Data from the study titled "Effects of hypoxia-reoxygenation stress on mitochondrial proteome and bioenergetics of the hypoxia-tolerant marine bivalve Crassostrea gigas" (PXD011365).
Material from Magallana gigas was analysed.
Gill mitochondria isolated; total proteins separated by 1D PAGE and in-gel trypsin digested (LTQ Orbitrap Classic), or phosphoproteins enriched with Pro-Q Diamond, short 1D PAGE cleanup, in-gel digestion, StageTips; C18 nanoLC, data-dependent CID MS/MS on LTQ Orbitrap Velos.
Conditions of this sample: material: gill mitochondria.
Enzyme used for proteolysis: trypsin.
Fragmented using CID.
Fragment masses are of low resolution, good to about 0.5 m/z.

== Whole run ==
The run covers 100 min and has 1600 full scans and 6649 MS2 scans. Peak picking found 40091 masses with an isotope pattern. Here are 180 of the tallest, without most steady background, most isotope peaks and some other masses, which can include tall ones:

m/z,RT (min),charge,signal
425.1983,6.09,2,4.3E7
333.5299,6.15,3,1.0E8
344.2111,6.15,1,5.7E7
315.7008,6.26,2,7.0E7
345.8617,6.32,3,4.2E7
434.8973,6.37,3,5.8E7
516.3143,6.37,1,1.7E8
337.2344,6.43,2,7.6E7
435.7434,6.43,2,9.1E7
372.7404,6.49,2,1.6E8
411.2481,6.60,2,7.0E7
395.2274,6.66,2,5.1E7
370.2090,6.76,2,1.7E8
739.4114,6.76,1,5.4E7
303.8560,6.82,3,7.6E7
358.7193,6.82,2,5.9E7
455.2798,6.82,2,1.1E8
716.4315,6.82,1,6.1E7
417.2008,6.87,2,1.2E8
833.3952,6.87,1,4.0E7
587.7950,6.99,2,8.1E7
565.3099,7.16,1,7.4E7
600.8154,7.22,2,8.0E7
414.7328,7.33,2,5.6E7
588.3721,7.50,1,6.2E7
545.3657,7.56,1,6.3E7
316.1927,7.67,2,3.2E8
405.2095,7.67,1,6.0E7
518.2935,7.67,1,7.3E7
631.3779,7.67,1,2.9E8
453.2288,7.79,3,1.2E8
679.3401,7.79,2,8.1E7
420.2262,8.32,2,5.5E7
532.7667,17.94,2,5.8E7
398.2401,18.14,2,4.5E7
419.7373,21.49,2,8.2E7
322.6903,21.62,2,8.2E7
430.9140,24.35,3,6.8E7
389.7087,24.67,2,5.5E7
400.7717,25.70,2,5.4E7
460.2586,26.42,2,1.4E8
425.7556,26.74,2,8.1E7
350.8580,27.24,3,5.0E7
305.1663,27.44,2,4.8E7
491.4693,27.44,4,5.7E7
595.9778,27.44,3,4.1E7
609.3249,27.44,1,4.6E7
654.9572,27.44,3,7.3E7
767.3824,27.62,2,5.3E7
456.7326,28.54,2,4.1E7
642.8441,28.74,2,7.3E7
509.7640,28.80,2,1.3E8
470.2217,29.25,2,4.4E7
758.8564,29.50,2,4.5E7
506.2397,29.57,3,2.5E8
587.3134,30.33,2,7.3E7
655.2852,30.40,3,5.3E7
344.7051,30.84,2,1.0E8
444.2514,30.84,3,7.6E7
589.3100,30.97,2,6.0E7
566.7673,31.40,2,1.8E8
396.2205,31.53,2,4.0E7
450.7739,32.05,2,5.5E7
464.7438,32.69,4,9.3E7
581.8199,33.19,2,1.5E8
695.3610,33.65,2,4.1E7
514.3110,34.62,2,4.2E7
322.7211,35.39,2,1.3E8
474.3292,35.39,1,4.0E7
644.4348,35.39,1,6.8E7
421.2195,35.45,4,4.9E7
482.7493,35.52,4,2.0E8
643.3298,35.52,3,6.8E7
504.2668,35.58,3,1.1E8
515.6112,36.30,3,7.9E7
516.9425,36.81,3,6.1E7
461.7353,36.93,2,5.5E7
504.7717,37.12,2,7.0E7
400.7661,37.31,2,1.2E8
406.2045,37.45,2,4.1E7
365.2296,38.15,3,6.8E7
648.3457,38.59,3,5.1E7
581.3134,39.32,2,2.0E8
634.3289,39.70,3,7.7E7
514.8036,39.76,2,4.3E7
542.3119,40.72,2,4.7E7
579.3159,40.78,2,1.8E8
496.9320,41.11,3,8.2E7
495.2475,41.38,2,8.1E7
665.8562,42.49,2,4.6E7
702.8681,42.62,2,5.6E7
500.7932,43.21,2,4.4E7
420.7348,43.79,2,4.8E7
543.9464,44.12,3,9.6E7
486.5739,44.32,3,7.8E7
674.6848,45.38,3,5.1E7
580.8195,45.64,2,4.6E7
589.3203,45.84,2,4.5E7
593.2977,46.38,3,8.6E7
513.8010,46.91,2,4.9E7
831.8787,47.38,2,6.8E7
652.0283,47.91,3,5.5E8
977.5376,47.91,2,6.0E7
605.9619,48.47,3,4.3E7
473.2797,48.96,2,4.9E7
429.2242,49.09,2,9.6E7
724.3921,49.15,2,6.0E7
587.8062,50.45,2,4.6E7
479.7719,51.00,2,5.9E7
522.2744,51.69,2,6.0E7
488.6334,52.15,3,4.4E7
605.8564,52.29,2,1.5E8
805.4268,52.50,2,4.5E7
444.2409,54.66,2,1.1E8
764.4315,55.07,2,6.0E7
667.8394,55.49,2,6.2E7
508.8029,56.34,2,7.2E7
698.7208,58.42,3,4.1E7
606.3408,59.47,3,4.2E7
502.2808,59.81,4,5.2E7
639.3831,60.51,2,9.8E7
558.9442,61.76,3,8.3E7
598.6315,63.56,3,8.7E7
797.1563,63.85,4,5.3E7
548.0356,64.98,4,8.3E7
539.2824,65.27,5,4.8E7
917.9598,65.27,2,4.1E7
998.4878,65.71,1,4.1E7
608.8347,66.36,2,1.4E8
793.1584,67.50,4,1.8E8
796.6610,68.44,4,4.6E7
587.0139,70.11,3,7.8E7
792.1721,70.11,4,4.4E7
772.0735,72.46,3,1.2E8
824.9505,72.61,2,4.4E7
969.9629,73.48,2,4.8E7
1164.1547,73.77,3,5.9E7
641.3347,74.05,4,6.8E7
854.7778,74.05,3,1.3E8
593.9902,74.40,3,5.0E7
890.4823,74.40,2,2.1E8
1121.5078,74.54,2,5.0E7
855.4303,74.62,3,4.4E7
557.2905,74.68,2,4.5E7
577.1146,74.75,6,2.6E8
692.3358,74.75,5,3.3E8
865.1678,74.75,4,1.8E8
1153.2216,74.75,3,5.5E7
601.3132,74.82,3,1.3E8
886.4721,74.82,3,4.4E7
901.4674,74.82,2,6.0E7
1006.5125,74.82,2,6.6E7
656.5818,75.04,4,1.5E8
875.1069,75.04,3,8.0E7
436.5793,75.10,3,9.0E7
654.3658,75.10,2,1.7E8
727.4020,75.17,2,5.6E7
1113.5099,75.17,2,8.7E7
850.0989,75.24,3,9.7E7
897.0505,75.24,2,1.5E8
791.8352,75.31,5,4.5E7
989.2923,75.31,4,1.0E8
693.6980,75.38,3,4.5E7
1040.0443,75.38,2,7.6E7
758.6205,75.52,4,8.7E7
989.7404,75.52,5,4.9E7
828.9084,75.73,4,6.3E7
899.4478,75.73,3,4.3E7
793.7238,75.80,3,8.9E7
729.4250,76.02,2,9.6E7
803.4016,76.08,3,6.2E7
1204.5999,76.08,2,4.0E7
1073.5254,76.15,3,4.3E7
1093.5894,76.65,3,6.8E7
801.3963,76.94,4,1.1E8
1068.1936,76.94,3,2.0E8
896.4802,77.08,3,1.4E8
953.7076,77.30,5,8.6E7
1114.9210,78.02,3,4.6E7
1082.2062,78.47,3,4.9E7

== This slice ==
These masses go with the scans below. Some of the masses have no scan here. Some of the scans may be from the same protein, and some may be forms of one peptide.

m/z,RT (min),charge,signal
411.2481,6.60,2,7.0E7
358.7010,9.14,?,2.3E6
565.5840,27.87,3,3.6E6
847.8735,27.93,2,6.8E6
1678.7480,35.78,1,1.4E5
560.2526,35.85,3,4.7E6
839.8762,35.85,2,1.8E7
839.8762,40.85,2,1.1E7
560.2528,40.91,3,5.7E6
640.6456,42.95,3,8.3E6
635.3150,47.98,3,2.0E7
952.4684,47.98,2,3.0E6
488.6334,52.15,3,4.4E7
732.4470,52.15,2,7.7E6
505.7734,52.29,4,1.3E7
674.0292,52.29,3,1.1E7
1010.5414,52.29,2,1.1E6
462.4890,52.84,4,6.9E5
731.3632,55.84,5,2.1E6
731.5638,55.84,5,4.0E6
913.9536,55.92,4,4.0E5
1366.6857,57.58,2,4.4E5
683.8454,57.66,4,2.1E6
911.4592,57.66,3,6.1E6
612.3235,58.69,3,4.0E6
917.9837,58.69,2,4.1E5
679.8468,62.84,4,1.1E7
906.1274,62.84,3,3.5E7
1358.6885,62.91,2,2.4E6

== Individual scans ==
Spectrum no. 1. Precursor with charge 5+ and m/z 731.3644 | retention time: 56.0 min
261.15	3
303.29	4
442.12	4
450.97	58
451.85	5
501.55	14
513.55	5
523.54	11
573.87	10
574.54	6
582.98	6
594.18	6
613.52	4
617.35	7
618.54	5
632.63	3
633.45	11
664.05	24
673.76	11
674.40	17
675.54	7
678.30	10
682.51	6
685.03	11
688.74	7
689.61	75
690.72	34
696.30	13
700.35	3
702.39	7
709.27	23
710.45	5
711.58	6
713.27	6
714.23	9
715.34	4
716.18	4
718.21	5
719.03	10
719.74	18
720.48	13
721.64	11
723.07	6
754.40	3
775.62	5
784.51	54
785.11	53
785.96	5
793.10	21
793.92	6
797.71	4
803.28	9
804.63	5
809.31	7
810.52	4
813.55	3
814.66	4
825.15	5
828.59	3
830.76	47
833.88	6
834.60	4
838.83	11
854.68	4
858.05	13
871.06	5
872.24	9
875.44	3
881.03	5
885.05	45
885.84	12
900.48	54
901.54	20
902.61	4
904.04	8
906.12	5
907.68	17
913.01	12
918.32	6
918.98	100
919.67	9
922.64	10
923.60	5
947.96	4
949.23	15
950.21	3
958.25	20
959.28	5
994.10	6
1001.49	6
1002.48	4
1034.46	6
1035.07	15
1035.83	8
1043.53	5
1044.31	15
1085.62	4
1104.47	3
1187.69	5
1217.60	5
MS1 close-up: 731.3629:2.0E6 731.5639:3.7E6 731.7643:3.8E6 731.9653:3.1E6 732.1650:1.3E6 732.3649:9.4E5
Leading candidate: HAHGDQYKATDMVIPGNGKLELIYTPEGGQEQR
Assignment confidence: near certain
Fragment annotation: 303.29 [y2], 450.97 [y8(2+)], 617.35 [y5], 664.05 [y18(3+)], 674.40 [y6], 675.54 [y6 13C], 678.30 [b12(2+)], 696.30 [y19(3+) or y12(2+)], 784.51 [b14(2+)], 793.10 [b22(3+)], 803.28 [y7], 809.31 [b7], 830.76 [b23(3+)], 885.05 [b24(3+)], 900.48 [y8], 901.54 [y8 13C], 1001.49 [y9], 1002.48 [y9 13C], 1043.53 [y19(2+)]

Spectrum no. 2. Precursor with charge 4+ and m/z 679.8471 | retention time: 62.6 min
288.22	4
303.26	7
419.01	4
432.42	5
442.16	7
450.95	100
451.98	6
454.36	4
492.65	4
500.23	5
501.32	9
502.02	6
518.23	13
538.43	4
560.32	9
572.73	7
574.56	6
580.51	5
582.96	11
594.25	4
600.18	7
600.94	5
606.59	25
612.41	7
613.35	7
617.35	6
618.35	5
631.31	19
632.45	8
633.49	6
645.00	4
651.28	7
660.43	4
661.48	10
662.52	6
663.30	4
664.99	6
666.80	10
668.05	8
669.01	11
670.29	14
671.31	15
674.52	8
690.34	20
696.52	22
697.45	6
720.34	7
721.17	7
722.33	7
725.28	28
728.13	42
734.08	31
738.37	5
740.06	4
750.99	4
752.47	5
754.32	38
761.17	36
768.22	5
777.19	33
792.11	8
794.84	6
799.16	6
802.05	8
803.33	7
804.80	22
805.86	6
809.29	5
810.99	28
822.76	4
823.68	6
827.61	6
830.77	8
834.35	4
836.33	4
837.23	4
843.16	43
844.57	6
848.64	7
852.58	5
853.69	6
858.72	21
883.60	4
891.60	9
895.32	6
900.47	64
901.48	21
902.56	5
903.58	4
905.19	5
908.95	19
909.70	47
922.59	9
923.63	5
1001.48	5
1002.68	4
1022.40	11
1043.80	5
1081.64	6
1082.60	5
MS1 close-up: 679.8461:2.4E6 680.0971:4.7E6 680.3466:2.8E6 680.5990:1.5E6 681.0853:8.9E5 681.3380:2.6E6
Relative to scan 1, the neutral mass is about 936.43 Da lighter. The peaks in common include scan 1's y2, y5, y7, y8, y8(2+) and y9.
Leading candidate: ATDMVIPGNGKLELIYTPEGGQEQR
Assignment confidence: near certain
Fragment annotation: 288.22 [b3], 303.26 [y2], 450.95 [y8(2+)], 501.32 [y9(2+)], 518.23 [b5], 560.32 [y4], 582.96 [y10(2+)], 617.35 [y5], 631.31 [b6], 632.45 [b6 13C], 734.08 [y20(3+)], 777.19 [b15(2+)], 803.33 [y7], 858.72 [b16(2+)], 900.47 [y8], 901.48 [y8 13C], 908.95 [b17(2+)], 909.70 [y16(2+)], 1001.48 [y9], 1022.40 [b19(2+)]

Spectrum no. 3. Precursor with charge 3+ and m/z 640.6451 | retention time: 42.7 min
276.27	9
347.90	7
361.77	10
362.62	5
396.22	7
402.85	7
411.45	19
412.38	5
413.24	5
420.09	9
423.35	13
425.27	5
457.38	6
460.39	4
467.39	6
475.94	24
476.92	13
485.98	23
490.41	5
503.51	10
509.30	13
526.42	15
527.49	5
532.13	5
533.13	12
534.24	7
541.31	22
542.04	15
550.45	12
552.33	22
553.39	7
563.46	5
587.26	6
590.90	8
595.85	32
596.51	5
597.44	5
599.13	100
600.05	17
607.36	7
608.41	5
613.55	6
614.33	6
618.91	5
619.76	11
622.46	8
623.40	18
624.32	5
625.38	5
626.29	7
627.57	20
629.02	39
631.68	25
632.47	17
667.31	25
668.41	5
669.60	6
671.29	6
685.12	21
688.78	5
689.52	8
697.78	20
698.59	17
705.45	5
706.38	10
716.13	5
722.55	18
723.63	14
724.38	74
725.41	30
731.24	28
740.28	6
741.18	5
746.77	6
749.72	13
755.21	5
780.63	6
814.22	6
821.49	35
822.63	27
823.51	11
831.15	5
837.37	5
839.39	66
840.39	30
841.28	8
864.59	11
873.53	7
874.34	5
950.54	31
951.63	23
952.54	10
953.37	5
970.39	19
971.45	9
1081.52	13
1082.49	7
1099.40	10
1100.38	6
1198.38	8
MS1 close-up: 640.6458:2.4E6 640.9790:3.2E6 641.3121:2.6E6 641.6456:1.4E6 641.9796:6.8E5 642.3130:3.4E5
Leading candidate: IKVANPVVEMDGDEM[Oxidation]TR
Assignment confidence: near certain
Fragment annotation: 276.27 [y2], 361.77 [b7(2+)], 411.45 [b8(2+)], 423.35 [y3], 475.94 [b9(2+)], 485.98 [y8(2+)], 509.30 [b5-NH3], 526.42 [b5], 527.49 [b5 13C], 541.31 [b10(2+) or y9-H2O(2+)], 550.45 [y9(2+)], 552.33 [y4], 553.39 [y4 13C], 599.13 [b11(2+)], 623.40 [b6], 624.32 [b6 13C], 627.57 [b12(2+)], 667.31 [y5], 668.41 [y5 13C], 685.12 [b13(2+)], 697.78 [y12(2+)], 705.45 [b7-NH3], 706.38 [y6-H2O], 722.55 [b7], 724.38 [y6], 725.41 [y6 13C], 749.72 [b14(2+)], 821.49 [b8], 839.39 [y7], 840.39 [y7 13C], 864.59 [b16-H2O(2+)], 873.53 [b16(2+)], 950.54 [b9], 951.63 [b9 13C], 970.39 [y8], 971.45 [y8 13C], 1099.40 [y9], 1100.38 [y9 13C], 1198.38 [y10]

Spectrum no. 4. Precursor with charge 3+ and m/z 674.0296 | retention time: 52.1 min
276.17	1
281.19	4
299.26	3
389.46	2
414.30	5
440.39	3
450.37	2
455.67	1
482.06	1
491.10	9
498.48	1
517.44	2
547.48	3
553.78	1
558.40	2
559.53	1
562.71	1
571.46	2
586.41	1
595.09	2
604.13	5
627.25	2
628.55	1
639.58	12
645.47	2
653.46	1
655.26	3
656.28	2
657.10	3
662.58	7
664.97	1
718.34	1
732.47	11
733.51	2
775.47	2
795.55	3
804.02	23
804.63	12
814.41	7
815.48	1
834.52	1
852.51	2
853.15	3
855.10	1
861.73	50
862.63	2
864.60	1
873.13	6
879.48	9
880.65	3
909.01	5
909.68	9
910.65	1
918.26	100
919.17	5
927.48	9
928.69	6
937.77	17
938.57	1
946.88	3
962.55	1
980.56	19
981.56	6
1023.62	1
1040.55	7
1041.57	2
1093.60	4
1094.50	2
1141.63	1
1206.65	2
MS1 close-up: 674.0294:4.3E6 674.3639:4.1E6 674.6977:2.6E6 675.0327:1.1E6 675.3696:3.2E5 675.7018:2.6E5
Leading candidate: GKLDGNNDLITFSQKLEK
Assignment confidence: near certain
Fragment annotation: 281.19 [b3-H2O], 299.26 [b3], 414.30 [b4], 440.39 [y7(2+)], 491.10 [y8(2+)], 547.48 [y9(2+)], 571.46 [b11(2+)], 604.13 [y10(2+)], 645.47 [y5], 732.47 [y6], 733.51 [y6 13C], 804.02 [y14(2+)], 814.41 [b8], 815.48 [b8 13C], 852.51 [y15-H2O(2+)], 861.73 [y15(2+)], 873.13 [b16(2+)], 879.48 [y7], 880.65 [y7 13C], 909.01 [y16-H2O(2+)], 918.26 [y16(2+)], 927.48 [b9], 937.77 [b17(2+)], 980.56 [y8], 981.56 [y8 13C], 1040.55 [b10], 1041.57 [b10 13C], 1093.60 [y9], 1094.50 [y9 13C], 1141.63 [b11]

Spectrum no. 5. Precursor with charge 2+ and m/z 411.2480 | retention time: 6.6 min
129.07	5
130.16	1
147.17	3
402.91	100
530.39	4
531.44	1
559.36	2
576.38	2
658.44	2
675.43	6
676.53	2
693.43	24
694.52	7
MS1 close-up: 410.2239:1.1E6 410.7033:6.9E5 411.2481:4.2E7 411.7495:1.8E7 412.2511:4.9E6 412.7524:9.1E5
Leading candidate: KYNVAVK
Assignment confidence: near certain
Fragment annotation: 129.07 [y1-H2O], 147.17 [y1], 530.39 [y5], 531.44 [y5 13C], 559.36 [b5-NH3], 576.38 [b5], 658.44 [b6-NH3], 675.43 [b6], 676.53 [b6 13C], 693.43 [y6], 694.52 [y6 13C]

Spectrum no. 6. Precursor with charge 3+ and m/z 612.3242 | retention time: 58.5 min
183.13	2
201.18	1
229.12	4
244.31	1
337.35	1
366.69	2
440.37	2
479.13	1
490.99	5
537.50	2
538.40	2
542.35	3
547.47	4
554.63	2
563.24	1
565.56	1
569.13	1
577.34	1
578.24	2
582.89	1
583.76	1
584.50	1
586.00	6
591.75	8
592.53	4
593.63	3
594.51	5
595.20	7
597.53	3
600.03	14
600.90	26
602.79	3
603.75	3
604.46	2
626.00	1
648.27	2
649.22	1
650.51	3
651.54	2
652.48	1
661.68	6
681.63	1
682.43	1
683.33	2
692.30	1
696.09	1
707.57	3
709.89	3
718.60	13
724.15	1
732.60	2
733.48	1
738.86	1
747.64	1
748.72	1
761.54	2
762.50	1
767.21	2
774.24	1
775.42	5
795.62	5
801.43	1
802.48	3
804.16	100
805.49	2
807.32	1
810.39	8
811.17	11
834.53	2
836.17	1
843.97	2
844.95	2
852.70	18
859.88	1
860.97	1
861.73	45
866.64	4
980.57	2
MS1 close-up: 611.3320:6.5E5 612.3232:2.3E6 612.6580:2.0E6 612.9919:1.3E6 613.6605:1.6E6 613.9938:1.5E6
Against scan 4, this peptide measures about 185.12 Da lighter. Recurring here: that scan's y8(2+), y9(2+), y14(2+) and y15(2+). Moved by the same mass: scan 4's b4 to 229.12 (b2 here).
Leading candidate: LDGNNDLITFSQKLEK
Assignment confidence: near certain
Fragment annotation: 229.12 [b2], 490.99 [y8(2+)], 547.47 [y9(2+)], 661.68 [y11(2+)], 718.60 [y12(2+)], 775.42 [y13(2+)], 804.16 [y14(2+)], 852.70 [y15-H2O(2+)], 861.73 [y15(2+)]

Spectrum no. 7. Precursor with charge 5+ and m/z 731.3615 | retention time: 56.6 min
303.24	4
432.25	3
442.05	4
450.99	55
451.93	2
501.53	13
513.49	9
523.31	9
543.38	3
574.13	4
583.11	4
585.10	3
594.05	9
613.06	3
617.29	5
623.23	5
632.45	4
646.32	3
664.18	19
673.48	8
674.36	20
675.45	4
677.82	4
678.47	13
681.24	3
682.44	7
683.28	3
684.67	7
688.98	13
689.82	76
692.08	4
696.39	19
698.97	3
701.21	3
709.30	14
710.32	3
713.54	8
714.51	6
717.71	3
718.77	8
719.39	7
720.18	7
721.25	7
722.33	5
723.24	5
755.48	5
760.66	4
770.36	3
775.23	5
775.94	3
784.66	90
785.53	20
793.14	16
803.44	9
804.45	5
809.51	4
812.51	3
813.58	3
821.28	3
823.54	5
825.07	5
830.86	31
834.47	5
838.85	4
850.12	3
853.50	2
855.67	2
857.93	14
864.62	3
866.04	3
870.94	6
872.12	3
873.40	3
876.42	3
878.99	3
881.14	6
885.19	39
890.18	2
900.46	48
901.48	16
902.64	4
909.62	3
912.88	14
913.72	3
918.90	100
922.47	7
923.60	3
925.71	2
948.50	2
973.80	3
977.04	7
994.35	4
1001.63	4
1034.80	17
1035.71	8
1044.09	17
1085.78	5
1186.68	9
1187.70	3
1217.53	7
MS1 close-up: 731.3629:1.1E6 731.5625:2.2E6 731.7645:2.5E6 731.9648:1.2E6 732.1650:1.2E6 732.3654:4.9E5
The same precursor as scan 1. Recurring here: scan 1's b24(3+), y2, y5, y6, y7, y8, y8(2+) and y9.
Leading candidate: HAHGDQYKATDMVIPGNGKLELIYTPEGGQEQR
Assignment confidence: near certain
Fragment annotation: 303.24 [y2], 432.25 [y3], 450.99 [y8(2+)], 501.53 [y9(2+)], 617.29 [y5], 646.32 [b6], 674.36 [y6], 675.45 [y6 13C], 678.47 [b12(2+)], 784.66 [b14(2+)], 793.14 [b22(3+)], 803.44 [y7], 804.45 [y7 13C], 809.51 [b7], 830.86 [b23(3+)], 885.19 [b24(3+)], 900.46 [y8], 901.48 [y8 13C], 918.90 [b17(2+) or b25(3+)], 1001.63 [y9], 1034.80 [y19-H2O(2+)]

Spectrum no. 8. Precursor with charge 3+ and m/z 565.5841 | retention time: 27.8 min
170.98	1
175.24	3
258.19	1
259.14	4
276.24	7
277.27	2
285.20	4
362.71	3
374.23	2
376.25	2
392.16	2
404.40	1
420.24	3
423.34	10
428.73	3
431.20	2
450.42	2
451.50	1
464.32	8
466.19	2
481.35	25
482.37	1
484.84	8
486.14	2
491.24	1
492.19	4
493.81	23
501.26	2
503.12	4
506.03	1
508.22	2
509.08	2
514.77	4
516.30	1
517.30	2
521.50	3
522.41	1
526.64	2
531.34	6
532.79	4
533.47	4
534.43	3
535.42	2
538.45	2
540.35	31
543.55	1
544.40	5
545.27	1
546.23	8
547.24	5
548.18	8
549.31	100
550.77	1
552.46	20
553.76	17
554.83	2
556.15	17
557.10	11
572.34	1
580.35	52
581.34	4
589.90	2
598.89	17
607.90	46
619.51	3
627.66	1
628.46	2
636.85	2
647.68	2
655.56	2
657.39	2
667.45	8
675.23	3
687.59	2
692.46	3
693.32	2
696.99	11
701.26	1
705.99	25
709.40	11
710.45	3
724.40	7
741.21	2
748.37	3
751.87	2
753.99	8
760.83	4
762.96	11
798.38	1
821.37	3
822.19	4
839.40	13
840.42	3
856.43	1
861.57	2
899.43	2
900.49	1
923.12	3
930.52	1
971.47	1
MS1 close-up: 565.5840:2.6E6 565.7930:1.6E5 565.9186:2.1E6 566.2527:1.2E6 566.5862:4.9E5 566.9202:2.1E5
Relative to scan 3, this peptide measures about 225.18 Da lighter. The peaks in common include scan 3's y2, y3, y4, y5, y6 and y7.
Leading candidate: VANPVVEM[Oxidation]DGDEM[Oxidation]TR
Assignment confidence: near certain
Fragment annotation: 175.24 [y1], 276.24 [y2], 285.20 [b3], 423.34 [y3], 464.32 [b5-NH3], 481.35 [b5], 482.37 [b5 13C], 493.81 [y8(2+)], 549.31 [y9-H2O(2+)], 552.46 [y4], 580.35 [b6], 581.34 [b6 13C], 598.89 [y10-H2O(2+)], 607.90 [y10(2+)], 667.45 [y5], 696.99 [y12-H2O(2+)], 705.99 [y12(2+)], 709.40 [b7], 724.40 [y6], 753.99 [y13-H2O(2+)], 762.96 [y13(2+)], 839.40 [y7], 840.42 [y7 13C]

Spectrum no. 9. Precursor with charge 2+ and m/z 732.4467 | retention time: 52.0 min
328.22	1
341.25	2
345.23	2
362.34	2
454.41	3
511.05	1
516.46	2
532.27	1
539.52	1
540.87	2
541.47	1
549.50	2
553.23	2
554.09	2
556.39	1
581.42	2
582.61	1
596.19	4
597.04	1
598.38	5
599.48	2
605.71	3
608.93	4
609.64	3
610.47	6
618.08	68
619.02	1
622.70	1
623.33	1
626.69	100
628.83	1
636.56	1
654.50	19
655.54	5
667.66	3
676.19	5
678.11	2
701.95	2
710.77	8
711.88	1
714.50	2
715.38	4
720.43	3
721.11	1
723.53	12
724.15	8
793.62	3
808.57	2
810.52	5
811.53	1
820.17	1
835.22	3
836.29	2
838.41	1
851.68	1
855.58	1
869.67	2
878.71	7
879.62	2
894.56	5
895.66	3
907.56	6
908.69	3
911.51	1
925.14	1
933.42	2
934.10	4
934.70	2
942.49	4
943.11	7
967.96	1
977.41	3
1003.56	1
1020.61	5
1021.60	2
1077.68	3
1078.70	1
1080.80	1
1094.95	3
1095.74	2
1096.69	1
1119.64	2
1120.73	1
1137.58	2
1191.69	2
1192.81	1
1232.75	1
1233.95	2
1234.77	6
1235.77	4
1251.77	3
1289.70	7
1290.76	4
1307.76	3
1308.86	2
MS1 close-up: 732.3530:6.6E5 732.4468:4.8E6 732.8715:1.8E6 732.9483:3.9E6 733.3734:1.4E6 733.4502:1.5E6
Leading candidate: LVPGWTRPIVIGR
Assignment confidence: near certain
Fragment annotation: 345.23 [y3], 553.23 [b5], 626.69 [y11(2+)], 654.50 [y6], 655.54 [y6 13C], 723.53 [precursor-H2O(2+)], 894.56 [y8-NH3], 895.66 [y8-NH3 13C], 907.56 [b8], 908.69 [b8 13C], 1020.61 [b9], 1021.60 [b9 13C], 1234.77 [y11-NH3], 1235.77 [y11-NH3 13C], 1251.77 [y11], 1289.70 [b12], 1290.76 [b12 13C]

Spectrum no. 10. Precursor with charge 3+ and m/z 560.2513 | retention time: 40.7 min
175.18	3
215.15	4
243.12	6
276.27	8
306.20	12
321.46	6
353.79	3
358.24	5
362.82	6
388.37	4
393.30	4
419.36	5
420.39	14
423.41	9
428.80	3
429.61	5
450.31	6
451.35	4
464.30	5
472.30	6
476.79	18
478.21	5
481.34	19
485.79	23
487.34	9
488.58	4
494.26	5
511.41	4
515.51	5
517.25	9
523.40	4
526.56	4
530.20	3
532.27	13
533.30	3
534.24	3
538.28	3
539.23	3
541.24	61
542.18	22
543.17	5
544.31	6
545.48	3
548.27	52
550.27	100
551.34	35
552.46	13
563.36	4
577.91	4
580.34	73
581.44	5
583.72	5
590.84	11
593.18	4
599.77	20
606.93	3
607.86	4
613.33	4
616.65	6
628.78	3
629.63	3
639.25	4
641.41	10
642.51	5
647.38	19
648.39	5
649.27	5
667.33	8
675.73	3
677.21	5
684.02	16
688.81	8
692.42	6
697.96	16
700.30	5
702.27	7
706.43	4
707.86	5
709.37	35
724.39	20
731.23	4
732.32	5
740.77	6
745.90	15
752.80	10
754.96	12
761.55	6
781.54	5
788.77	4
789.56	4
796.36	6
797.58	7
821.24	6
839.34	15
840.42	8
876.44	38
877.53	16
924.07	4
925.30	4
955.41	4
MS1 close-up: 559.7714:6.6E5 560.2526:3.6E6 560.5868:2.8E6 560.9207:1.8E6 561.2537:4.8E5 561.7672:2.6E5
Against scan 8, the neutral mass is about 16.00 Da lighter. The peaks in common include that scan's b5, b6, b7, y1, y2, y5, y6 and y7. Shifted by that mass, divided by the ion's charge: scan 8's y8(2+) to 485.79, y10(2+) to 599.77, y12(2+) to 697.96, y13(2+) to 754.96.
Leading candidate: VANPVVEMDGDEM[Oxidation]TR
Assignment confidence: near certain
Fragment annotation: 175.18 [y1], 276.27 [y2], 420.39 [y7(2+)], 464.30 [b5-NH3], 476.79 [y8-H2O(2+)], 481.34 [b5], 485.79 [y8(2+)], 541.24 [y9-H2O(2+)], 550.27 [y9(2+)], 563.36 [b6-NH3], 580.34 [b6], 581.44 [b6 13C], 590.84 [y10-H2O(2+)], 599.77 [y10(2+)], 667.33 [y5], 697.96 [y12(2+)], 709.37 [b7], 724.39 [y6], 745.90 [y13-H2O(2+)], 752.80 [b14(2+)], 754.96 [y13(2+)], 839.34 [y7], 955.41 [b9]

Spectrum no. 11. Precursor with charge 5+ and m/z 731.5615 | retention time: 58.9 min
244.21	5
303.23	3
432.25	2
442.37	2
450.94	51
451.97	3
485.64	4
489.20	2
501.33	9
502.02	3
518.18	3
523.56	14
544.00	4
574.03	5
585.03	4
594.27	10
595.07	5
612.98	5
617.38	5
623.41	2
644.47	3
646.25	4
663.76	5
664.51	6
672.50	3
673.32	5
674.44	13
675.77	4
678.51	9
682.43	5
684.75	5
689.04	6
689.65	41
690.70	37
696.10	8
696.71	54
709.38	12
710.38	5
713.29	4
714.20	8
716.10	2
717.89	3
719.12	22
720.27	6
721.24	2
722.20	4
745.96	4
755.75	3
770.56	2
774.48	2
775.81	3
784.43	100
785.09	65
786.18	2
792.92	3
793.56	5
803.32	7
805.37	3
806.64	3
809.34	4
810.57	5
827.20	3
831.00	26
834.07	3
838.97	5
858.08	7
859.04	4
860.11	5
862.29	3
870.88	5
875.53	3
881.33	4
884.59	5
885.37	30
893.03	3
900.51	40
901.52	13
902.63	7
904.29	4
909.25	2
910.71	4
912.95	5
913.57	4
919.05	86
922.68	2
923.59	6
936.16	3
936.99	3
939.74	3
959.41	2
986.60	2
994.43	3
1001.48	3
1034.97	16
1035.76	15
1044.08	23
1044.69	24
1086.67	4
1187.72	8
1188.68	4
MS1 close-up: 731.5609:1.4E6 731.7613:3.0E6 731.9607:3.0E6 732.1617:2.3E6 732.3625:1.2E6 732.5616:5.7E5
Relative to scan 1, the neutral mass is about 0.99 Da heavier. Shared peaks include scan 1's b24(3+), y2, y5, y6, y7, y8, y8(2+) and y9.
Leading candidate: HAHGDQYKATDMVIPGN[Deamidated]GKLELIYTPEGGQEQR
Assignment confidence: very likely
Fragment annotation: 303.23 [y2], 432.25 [y3], 450.94 [y8(2+)], 501.33 [y9(2+)], 518.18 [b5], 617.38 [y5], 646.25 [b6], 674.44 [y6], 678.51 [b12(2+)], 696.10 [y12(2+)], 696.71 [y19(3+)], 784.43 [b14(2+)], 803.32 [y7], 809.34 [b7], 831.00 [b23(3+)], 885.37 [b24(3+)], 900.51 [y8], 901.52 [y8 13C], 919.05 [b17(2+) or b25(3+)], 1001.48 [y9], 1034.97 [y19-H2O(2+)], 1044.08 [y19(2+)]

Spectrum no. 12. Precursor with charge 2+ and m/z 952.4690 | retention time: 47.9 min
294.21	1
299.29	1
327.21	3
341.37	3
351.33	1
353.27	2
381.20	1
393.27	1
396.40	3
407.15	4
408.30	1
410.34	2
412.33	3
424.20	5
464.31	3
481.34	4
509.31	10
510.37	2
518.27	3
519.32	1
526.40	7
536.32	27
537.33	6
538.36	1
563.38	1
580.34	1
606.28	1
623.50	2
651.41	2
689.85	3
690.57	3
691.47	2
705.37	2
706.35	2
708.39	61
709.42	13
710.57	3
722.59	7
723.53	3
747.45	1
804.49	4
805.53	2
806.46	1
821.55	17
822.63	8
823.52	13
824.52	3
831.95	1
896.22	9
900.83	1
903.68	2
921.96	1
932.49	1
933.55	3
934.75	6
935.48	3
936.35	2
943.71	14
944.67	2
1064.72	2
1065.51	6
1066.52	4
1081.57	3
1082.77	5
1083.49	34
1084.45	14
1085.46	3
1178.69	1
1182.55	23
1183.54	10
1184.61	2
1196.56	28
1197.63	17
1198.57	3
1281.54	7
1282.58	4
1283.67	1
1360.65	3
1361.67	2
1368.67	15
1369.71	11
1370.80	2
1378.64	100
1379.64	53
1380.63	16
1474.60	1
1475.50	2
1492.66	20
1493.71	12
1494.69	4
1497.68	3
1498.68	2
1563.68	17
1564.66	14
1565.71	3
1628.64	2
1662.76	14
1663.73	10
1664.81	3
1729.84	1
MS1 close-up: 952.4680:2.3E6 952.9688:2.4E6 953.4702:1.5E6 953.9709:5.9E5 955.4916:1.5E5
Compared with scan 3, the neutral mass is about 15.99 Da lighter. Shared peaks include that scan's b5, b7 and b8. Moved by the same mass: scan 3's y3 to 407.15, y4 to 536.32, y6 to 708.39, y9 to 1083.49, y10 to 1182.55.
Leading candidate: IKVANPVVEMDGDEMTR
Assignment confidence: near certain
Fragment annotation: 341.37 [b3], 407.15 [y3], 408.30 [y3 13C], 412.33 [b4], 509.31 [b5-NH3], 510.37 [b5-NH3 13C], 518.27 [y4-H2O], 526.40 [b5], 536.32 [y4], 537.33 [y4 13C], 689.85 [y12(2+)], 705.37 [b7-NH3], 708.39 [y6], 709.42 [y6 13C], 722.59 [b7], 723.53 [b7 13C], 804.49 [b8-NH3], 805.53 [b8-NH3 13C], 821.55 [b8], 822.63 [b8 13C], 896.22 [y16(2+)], 933.55 [b9-NH3], 943.71 [precursor-H2O(2+)], 1065.51 [y9-H2O], 1066.52 [y9-H2O 13C], 1081.57 [b10], 1083.49 [y9], 1084.45 [y9 13C], 1182.55 [y10], 1183.54 [y10 13C], 1196.56 [b11], 1197.63 [b11 13C], 1281.54 [y11], 1282.58 [y11 13C], 1360.65 [y12-H2O], 1368.67 [b13], 1369.71 [b13 13C], 1378.64 [y12], 1379.64 [y12 13C], 1492.66 [y13], 1493.71 [y13 13C], 1497.68 [b14], 1498.68 [b14 13C], 1563.68 [y14], 1564.66 [y14 13C], 1662.76 [y15], 1663.73 [y15 13C], 1729.84 [b16]

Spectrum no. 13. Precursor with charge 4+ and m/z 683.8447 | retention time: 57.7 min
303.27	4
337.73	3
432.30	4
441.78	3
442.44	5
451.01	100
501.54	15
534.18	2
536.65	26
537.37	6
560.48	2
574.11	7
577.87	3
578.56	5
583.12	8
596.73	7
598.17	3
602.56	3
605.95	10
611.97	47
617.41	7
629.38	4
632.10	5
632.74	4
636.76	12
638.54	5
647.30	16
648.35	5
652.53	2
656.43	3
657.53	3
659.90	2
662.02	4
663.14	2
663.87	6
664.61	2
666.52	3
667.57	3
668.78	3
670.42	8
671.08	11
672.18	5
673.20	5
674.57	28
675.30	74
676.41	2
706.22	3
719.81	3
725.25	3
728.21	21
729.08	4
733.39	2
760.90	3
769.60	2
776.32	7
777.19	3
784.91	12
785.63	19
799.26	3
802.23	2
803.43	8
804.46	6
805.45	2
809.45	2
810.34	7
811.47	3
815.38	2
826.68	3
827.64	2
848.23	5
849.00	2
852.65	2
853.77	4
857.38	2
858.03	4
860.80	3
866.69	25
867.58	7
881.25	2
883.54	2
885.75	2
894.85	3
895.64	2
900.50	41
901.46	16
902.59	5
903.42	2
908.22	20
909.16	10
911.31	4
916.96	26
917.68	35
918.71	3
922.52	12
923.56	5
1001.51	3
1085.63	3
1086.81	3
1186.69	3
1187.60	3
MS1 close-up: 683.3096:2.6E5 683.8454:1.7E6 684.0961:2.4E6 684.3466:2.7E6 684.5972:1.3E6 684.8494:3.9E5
Relative to scan 2, this peptide measures about 15.99 Da heavier. Recurring here: scan 2's y2, y4, y5, y7, y8, y8(2+), y9 and y9(2+). Shifted by that mass, divided by the ion's charge: scan 2's b5 to 534.18, b6 to 647.30, b15(2+) to 784.91, b16(2+) to 866.69, b17(2+) to 916.96.
Leading candidate: ATDM[Oxidation]VIPGNGKLELIYTPEGGQEQR
Assignment confidence: near certain
Fragment annotation: 303.27 [y2], 432.30 [y3], 451.01 [y8(2+)], 501.54 [y9(2+)], 534.18 [b5], 560.48 [y4], 617.41 [y5], 647.30 [b6], 648.35 [b6 13C], 674.57 [y6], 784.91 [b15(2+)], 803.43 [y7], 866.69 [b16(2+)], 900.50 [y8], 901.46 [y8 13C], 908.22 [b17-H2O(2+)], 916.96 [b17(2+)], 1001.51 [y9]

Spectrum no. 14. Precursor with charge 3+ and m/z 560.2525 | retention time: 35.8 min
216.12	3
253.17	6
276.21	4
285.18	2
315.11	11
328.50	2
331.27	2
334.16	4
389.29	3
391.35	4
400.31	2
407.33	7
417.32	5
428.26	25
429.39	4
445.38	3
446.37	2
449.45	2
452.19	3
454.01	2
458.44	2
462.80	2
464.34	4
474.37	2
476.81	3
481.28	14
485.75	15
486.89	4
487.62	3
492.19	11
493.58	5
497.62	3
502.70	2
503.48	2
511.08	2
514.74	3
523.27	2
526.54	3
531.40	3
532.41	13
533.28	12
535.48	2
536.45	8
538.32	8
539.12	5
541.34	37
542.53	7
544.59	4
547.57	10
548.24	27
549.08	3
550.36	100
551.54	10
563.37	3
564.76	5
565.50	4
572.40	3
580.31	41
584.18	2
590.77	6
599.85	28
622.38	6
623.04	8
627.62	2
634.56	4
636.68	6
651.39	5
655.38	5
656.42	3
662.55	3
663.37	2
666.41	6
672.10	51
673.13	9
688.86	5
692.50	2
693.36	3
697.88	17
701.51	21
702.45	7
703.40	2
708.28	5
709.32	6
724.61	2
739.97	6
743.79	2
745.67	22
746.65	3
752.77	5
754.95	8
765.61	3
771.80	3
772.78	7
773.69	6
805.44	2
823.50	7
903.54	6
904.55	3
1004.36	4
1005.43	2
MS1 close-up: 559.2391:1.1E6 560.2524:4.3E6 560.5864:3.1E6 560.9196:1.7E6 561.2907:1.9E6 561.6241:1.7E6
The same precursor as scan 10, but 5 min earlier. A modification may sit on another residue here, which would move the fragments between the two sites. The peaks in common include scan 10's b5, b6, b7, y2, y8(2+), y9(2+), y10(2+) and y12(2+).
Leading candidate: VANPVVEM[Oxidation]DGDEMTR
Assignment confidence: near certain
Fragment annotation: 276.21 [y2], 285.18 [b3], 407.33 [y3], 481.28 [b5], 485.75 [y8(2+)], 536.45 [y4], 541.34 [y9-H2O(2+)], 550.36 [y9(2+)], 580.31 [b6], 599.85 [y10(2+)], 651.39 [y5], 697.88 [y12(2+)], 708.28 [y6], 709.32 [b7]

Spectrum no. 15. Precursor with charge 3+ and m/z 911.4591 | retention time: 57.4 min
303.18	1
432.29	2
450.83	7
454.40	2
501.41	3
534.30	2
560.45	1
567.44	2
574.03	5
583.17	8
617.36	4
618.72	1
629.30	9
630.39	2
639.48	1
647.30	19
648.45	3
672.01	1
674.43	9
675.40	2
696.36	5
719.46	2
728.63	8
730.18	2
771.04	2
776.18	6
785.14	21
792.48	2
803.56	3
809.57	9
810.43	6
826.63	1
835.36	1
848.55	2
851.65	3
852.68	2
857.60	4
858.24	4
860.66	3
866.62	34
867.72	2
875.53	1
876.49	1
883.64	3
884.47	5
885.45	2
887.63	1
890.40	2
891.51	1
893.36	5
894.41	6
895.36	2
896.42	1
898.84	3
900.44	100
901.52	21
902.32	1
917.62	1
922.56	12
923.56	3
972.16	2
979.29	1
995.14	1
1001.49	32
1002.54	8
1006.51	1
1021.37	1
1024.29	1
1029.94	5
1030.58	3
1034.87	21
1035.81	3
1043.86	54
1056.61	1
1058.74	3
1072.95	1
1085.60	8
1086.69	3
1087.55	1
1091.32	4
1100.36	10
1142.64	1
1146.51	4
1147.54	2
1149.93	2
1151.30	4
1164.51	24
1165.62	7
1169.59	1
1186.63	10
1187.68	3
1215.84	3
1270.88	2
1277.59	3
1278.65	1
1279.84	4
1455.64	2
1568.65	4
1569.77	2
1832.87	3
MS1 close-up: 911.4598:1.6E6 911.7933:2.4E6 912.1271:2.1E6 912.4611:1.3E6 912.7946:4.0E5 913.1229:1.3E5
The same neutral mass as scan 13, in a different charge state and at about the same time. Recurring here: scan 13's b16(2+), y3, y5, y6, y8, y8(2+), y9 and y9(2+).
Leading candidate: ATDM[Oxidation]VIPGNGKLELIYTPEGGQEQR
Assignment confidence: near certain
Fragment annotation: 432.29 [y3], 450.83 [y8(2+)], 501.41 [y9(2+)], 534.30 [b5], 583.17 [y10(2+)], 617.36 [y5], 629.30 [b6-H2O], 630.39 [b6-H2O 13C], 647.30 [b6], 648.45 [b6 13C], 674.43 [y6], 675.40 [y6 13C], 728.63 [b14(2+)], 785.14 [b15(2+)], 857.60 [b16-H2O(2+)], 866.62 [b16(2+)], 900.44 [y8], 901.52 [y8 13C], 1001.49 [y9], 1002.54 [y9 13C], 1029.94 [b19(2+)], 1034.87 [y19-H2O(2+) or y19-NH3(2+)], 1043.86 [y19(2+)], 1058.74 [b20(2+)], 1100.36 [y20(2+)], 1146.51 [y10-H2O], 1151.30 [b22(2+)], 1164.51 [y10], 1165.62 [y10 13C], 1215.84 [b23(2+)], 1277.59 [y11], 1278.65 [y11 13C], 1279.84 [b24(2+)], 1455.64 [b14], 1832.87 [b17]

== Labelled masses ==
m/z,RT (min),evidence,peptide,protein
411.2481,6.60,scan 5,KYNVAVK,Isocitrate dehydrogenase [NADP] (A0A8W8N8J8)
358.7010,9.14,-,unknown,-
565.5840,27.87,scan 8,VANPVVEM[Oxidation]DGDEM[Oxidation]TR,Isocitrate dehydrogenase [NADP] (A0A8W8N8J8)
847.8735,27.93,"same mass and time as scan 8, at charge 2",VANPVVEM[Oxidation]DGDEM[Oxidation]TR,Isocitrate dehydrogenase [NADP] (A0A8W8N8J8)
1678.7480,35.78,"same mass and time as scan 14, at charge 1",VANPVVEM[Oxidation]DGDEMTR,Isocitrate dehydrogenase [NADP] (A0A8W8N8J8)
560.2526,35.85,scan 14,VANPVVEM[Oxidation]DGDEMTR,Isocitrate dehydrogenase [NADP] (A0A8W8N8J8)
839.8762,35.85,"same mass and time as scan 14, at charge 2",VANPVVEM[Oxidation]DGDEMTR,Isocitrate dehydrogenase [NADP] (A0A8W8N8J8)
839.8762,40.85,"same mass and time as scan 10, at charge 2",VANPVVEMDGDEM[Oxidation]TR,Isocitrate dehydrogenase [NADP] (A0A8W8N8J8)
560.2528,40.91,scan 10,VANPVVEMDGDEM[Oxidation]TR,Isocitrate dehydrogenase [NADP] (A0A8W8N8J8)
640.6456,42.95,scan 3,IKVANPVVEMDGDEM[Oxidation]TR,Isocitrate dehydrogenase [NADP] (A0A8W8N8J8)
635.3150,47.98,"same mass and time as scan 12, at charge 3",IKVANPVVEMDGDEMTR,Isocitrate dehydrogenase [NADP] (A0A8W8N8J8)
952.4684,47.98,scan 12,IKVANPVVEMDGDEMTR,Isocitrate dehydrogenase [NADP] (A0A8W8N8J8)
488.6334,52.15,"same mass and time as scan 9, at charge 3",LVPGWTRPIVIGR,Isocitrate dehydrogenase [NADP] (A0A8W8N8J8)
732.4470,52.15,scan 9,LVPGWTRPIVIGR,Isocitrate dehydrogenase [NADP] (A0A8W8N8J8)
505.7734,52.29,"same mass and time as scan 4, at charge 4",GKLDGNNDLITFSQKLEK,a variant or close relative of Isocitrate dehydrogenase [NADP] (A0A8W8N8J8)
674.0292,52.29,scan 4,GKLDGNNDLITFSQKLEK,a variant or close relative of Isocitrate dehydrogenase [NADP] (A0A8W8N8J8)
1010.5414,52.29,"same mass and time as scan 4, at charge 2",GKLDGNNDLITFSQKLEK,a variant or close relative of Isocitrate dehydrogenase [NADP] (A0A8W8N8J8)
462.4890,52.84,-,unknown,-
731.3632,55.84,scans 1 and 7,HAHGDQYKATDMVIPGNGKLELIYTPEGGQEQR,Isocitrate dehydrogenase [NADP] (A0A8W8N8J8)
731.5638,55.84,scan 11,HAHGDQYKATDMVIPGN[Deamidated]GKLELIYTPEGGQEQR,Isocitrate dehydrogenase [NADP] (A0A8W8N8J8)
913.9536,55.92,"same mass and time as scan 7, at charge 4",HAHGDQYKATDMVIPGNGKLELIYTPEGGQEQR,Isocitrate dehydrogenase [NADP] (A0A8W8N8J8)
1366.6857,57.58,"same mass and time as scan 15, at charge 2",ATDM[Oxidation]VIPGNGKLELIYTPEGGQEQR,Isocitrate dehydrogenase [NADP] (A0A8W8N8J8)
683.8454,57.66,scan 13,ATDM[Oxidation]VIPGNGKLELIYTPEGGQEQR,Isocitrate dehydrogenase [NADP] (A0A8W8N8J8)
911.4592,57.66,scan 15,ATDM[Oxidation]VIPGNGKLELIYTPEGGQEQR,Isocitrate dehydrogenase [NADP] (A0A8W8N8J8)
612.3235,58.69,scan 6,LDGNNDLITFSQKLEK,a variant or close relative of Isocitrate dehydrogenase [NADP] (A0A8W8N8J8)
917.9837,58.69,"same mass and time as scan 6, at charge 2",LDGNNDLITFSQKLEK,a variant or close relative of Isocitrate dehydrogenase [NADP] (A0A8W8N8J8)
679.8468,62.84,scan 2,ATDMVIPGNGKLELIYTPEGGQEQR,Isocitrate dehydrogenase [NADP] (A0A8W8N8J8)
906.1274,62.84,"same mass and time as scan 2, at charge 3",ATDMVIPGNGKLELIYTPEGGQEQR,Isocitrate dehydrogenase [NADP] (A0A8W8N8J8)
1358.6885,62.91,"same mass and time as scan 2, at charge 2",ATDMVIPGNGKLELIYTPEGGQEQR,Isocitrate dehydrogenase [NADP] (A0A8W8N8J8)

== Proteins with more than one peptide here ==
- Scans 1, 2, 3, 4, 5, 6, 7, 8, 9, 10, 11, 12, 13, 14 and 15: 8 peptides of Isocitrate dehydrogenase [NADP] (A0A8W8N8J8, Magallana gigas) or of its close relatives.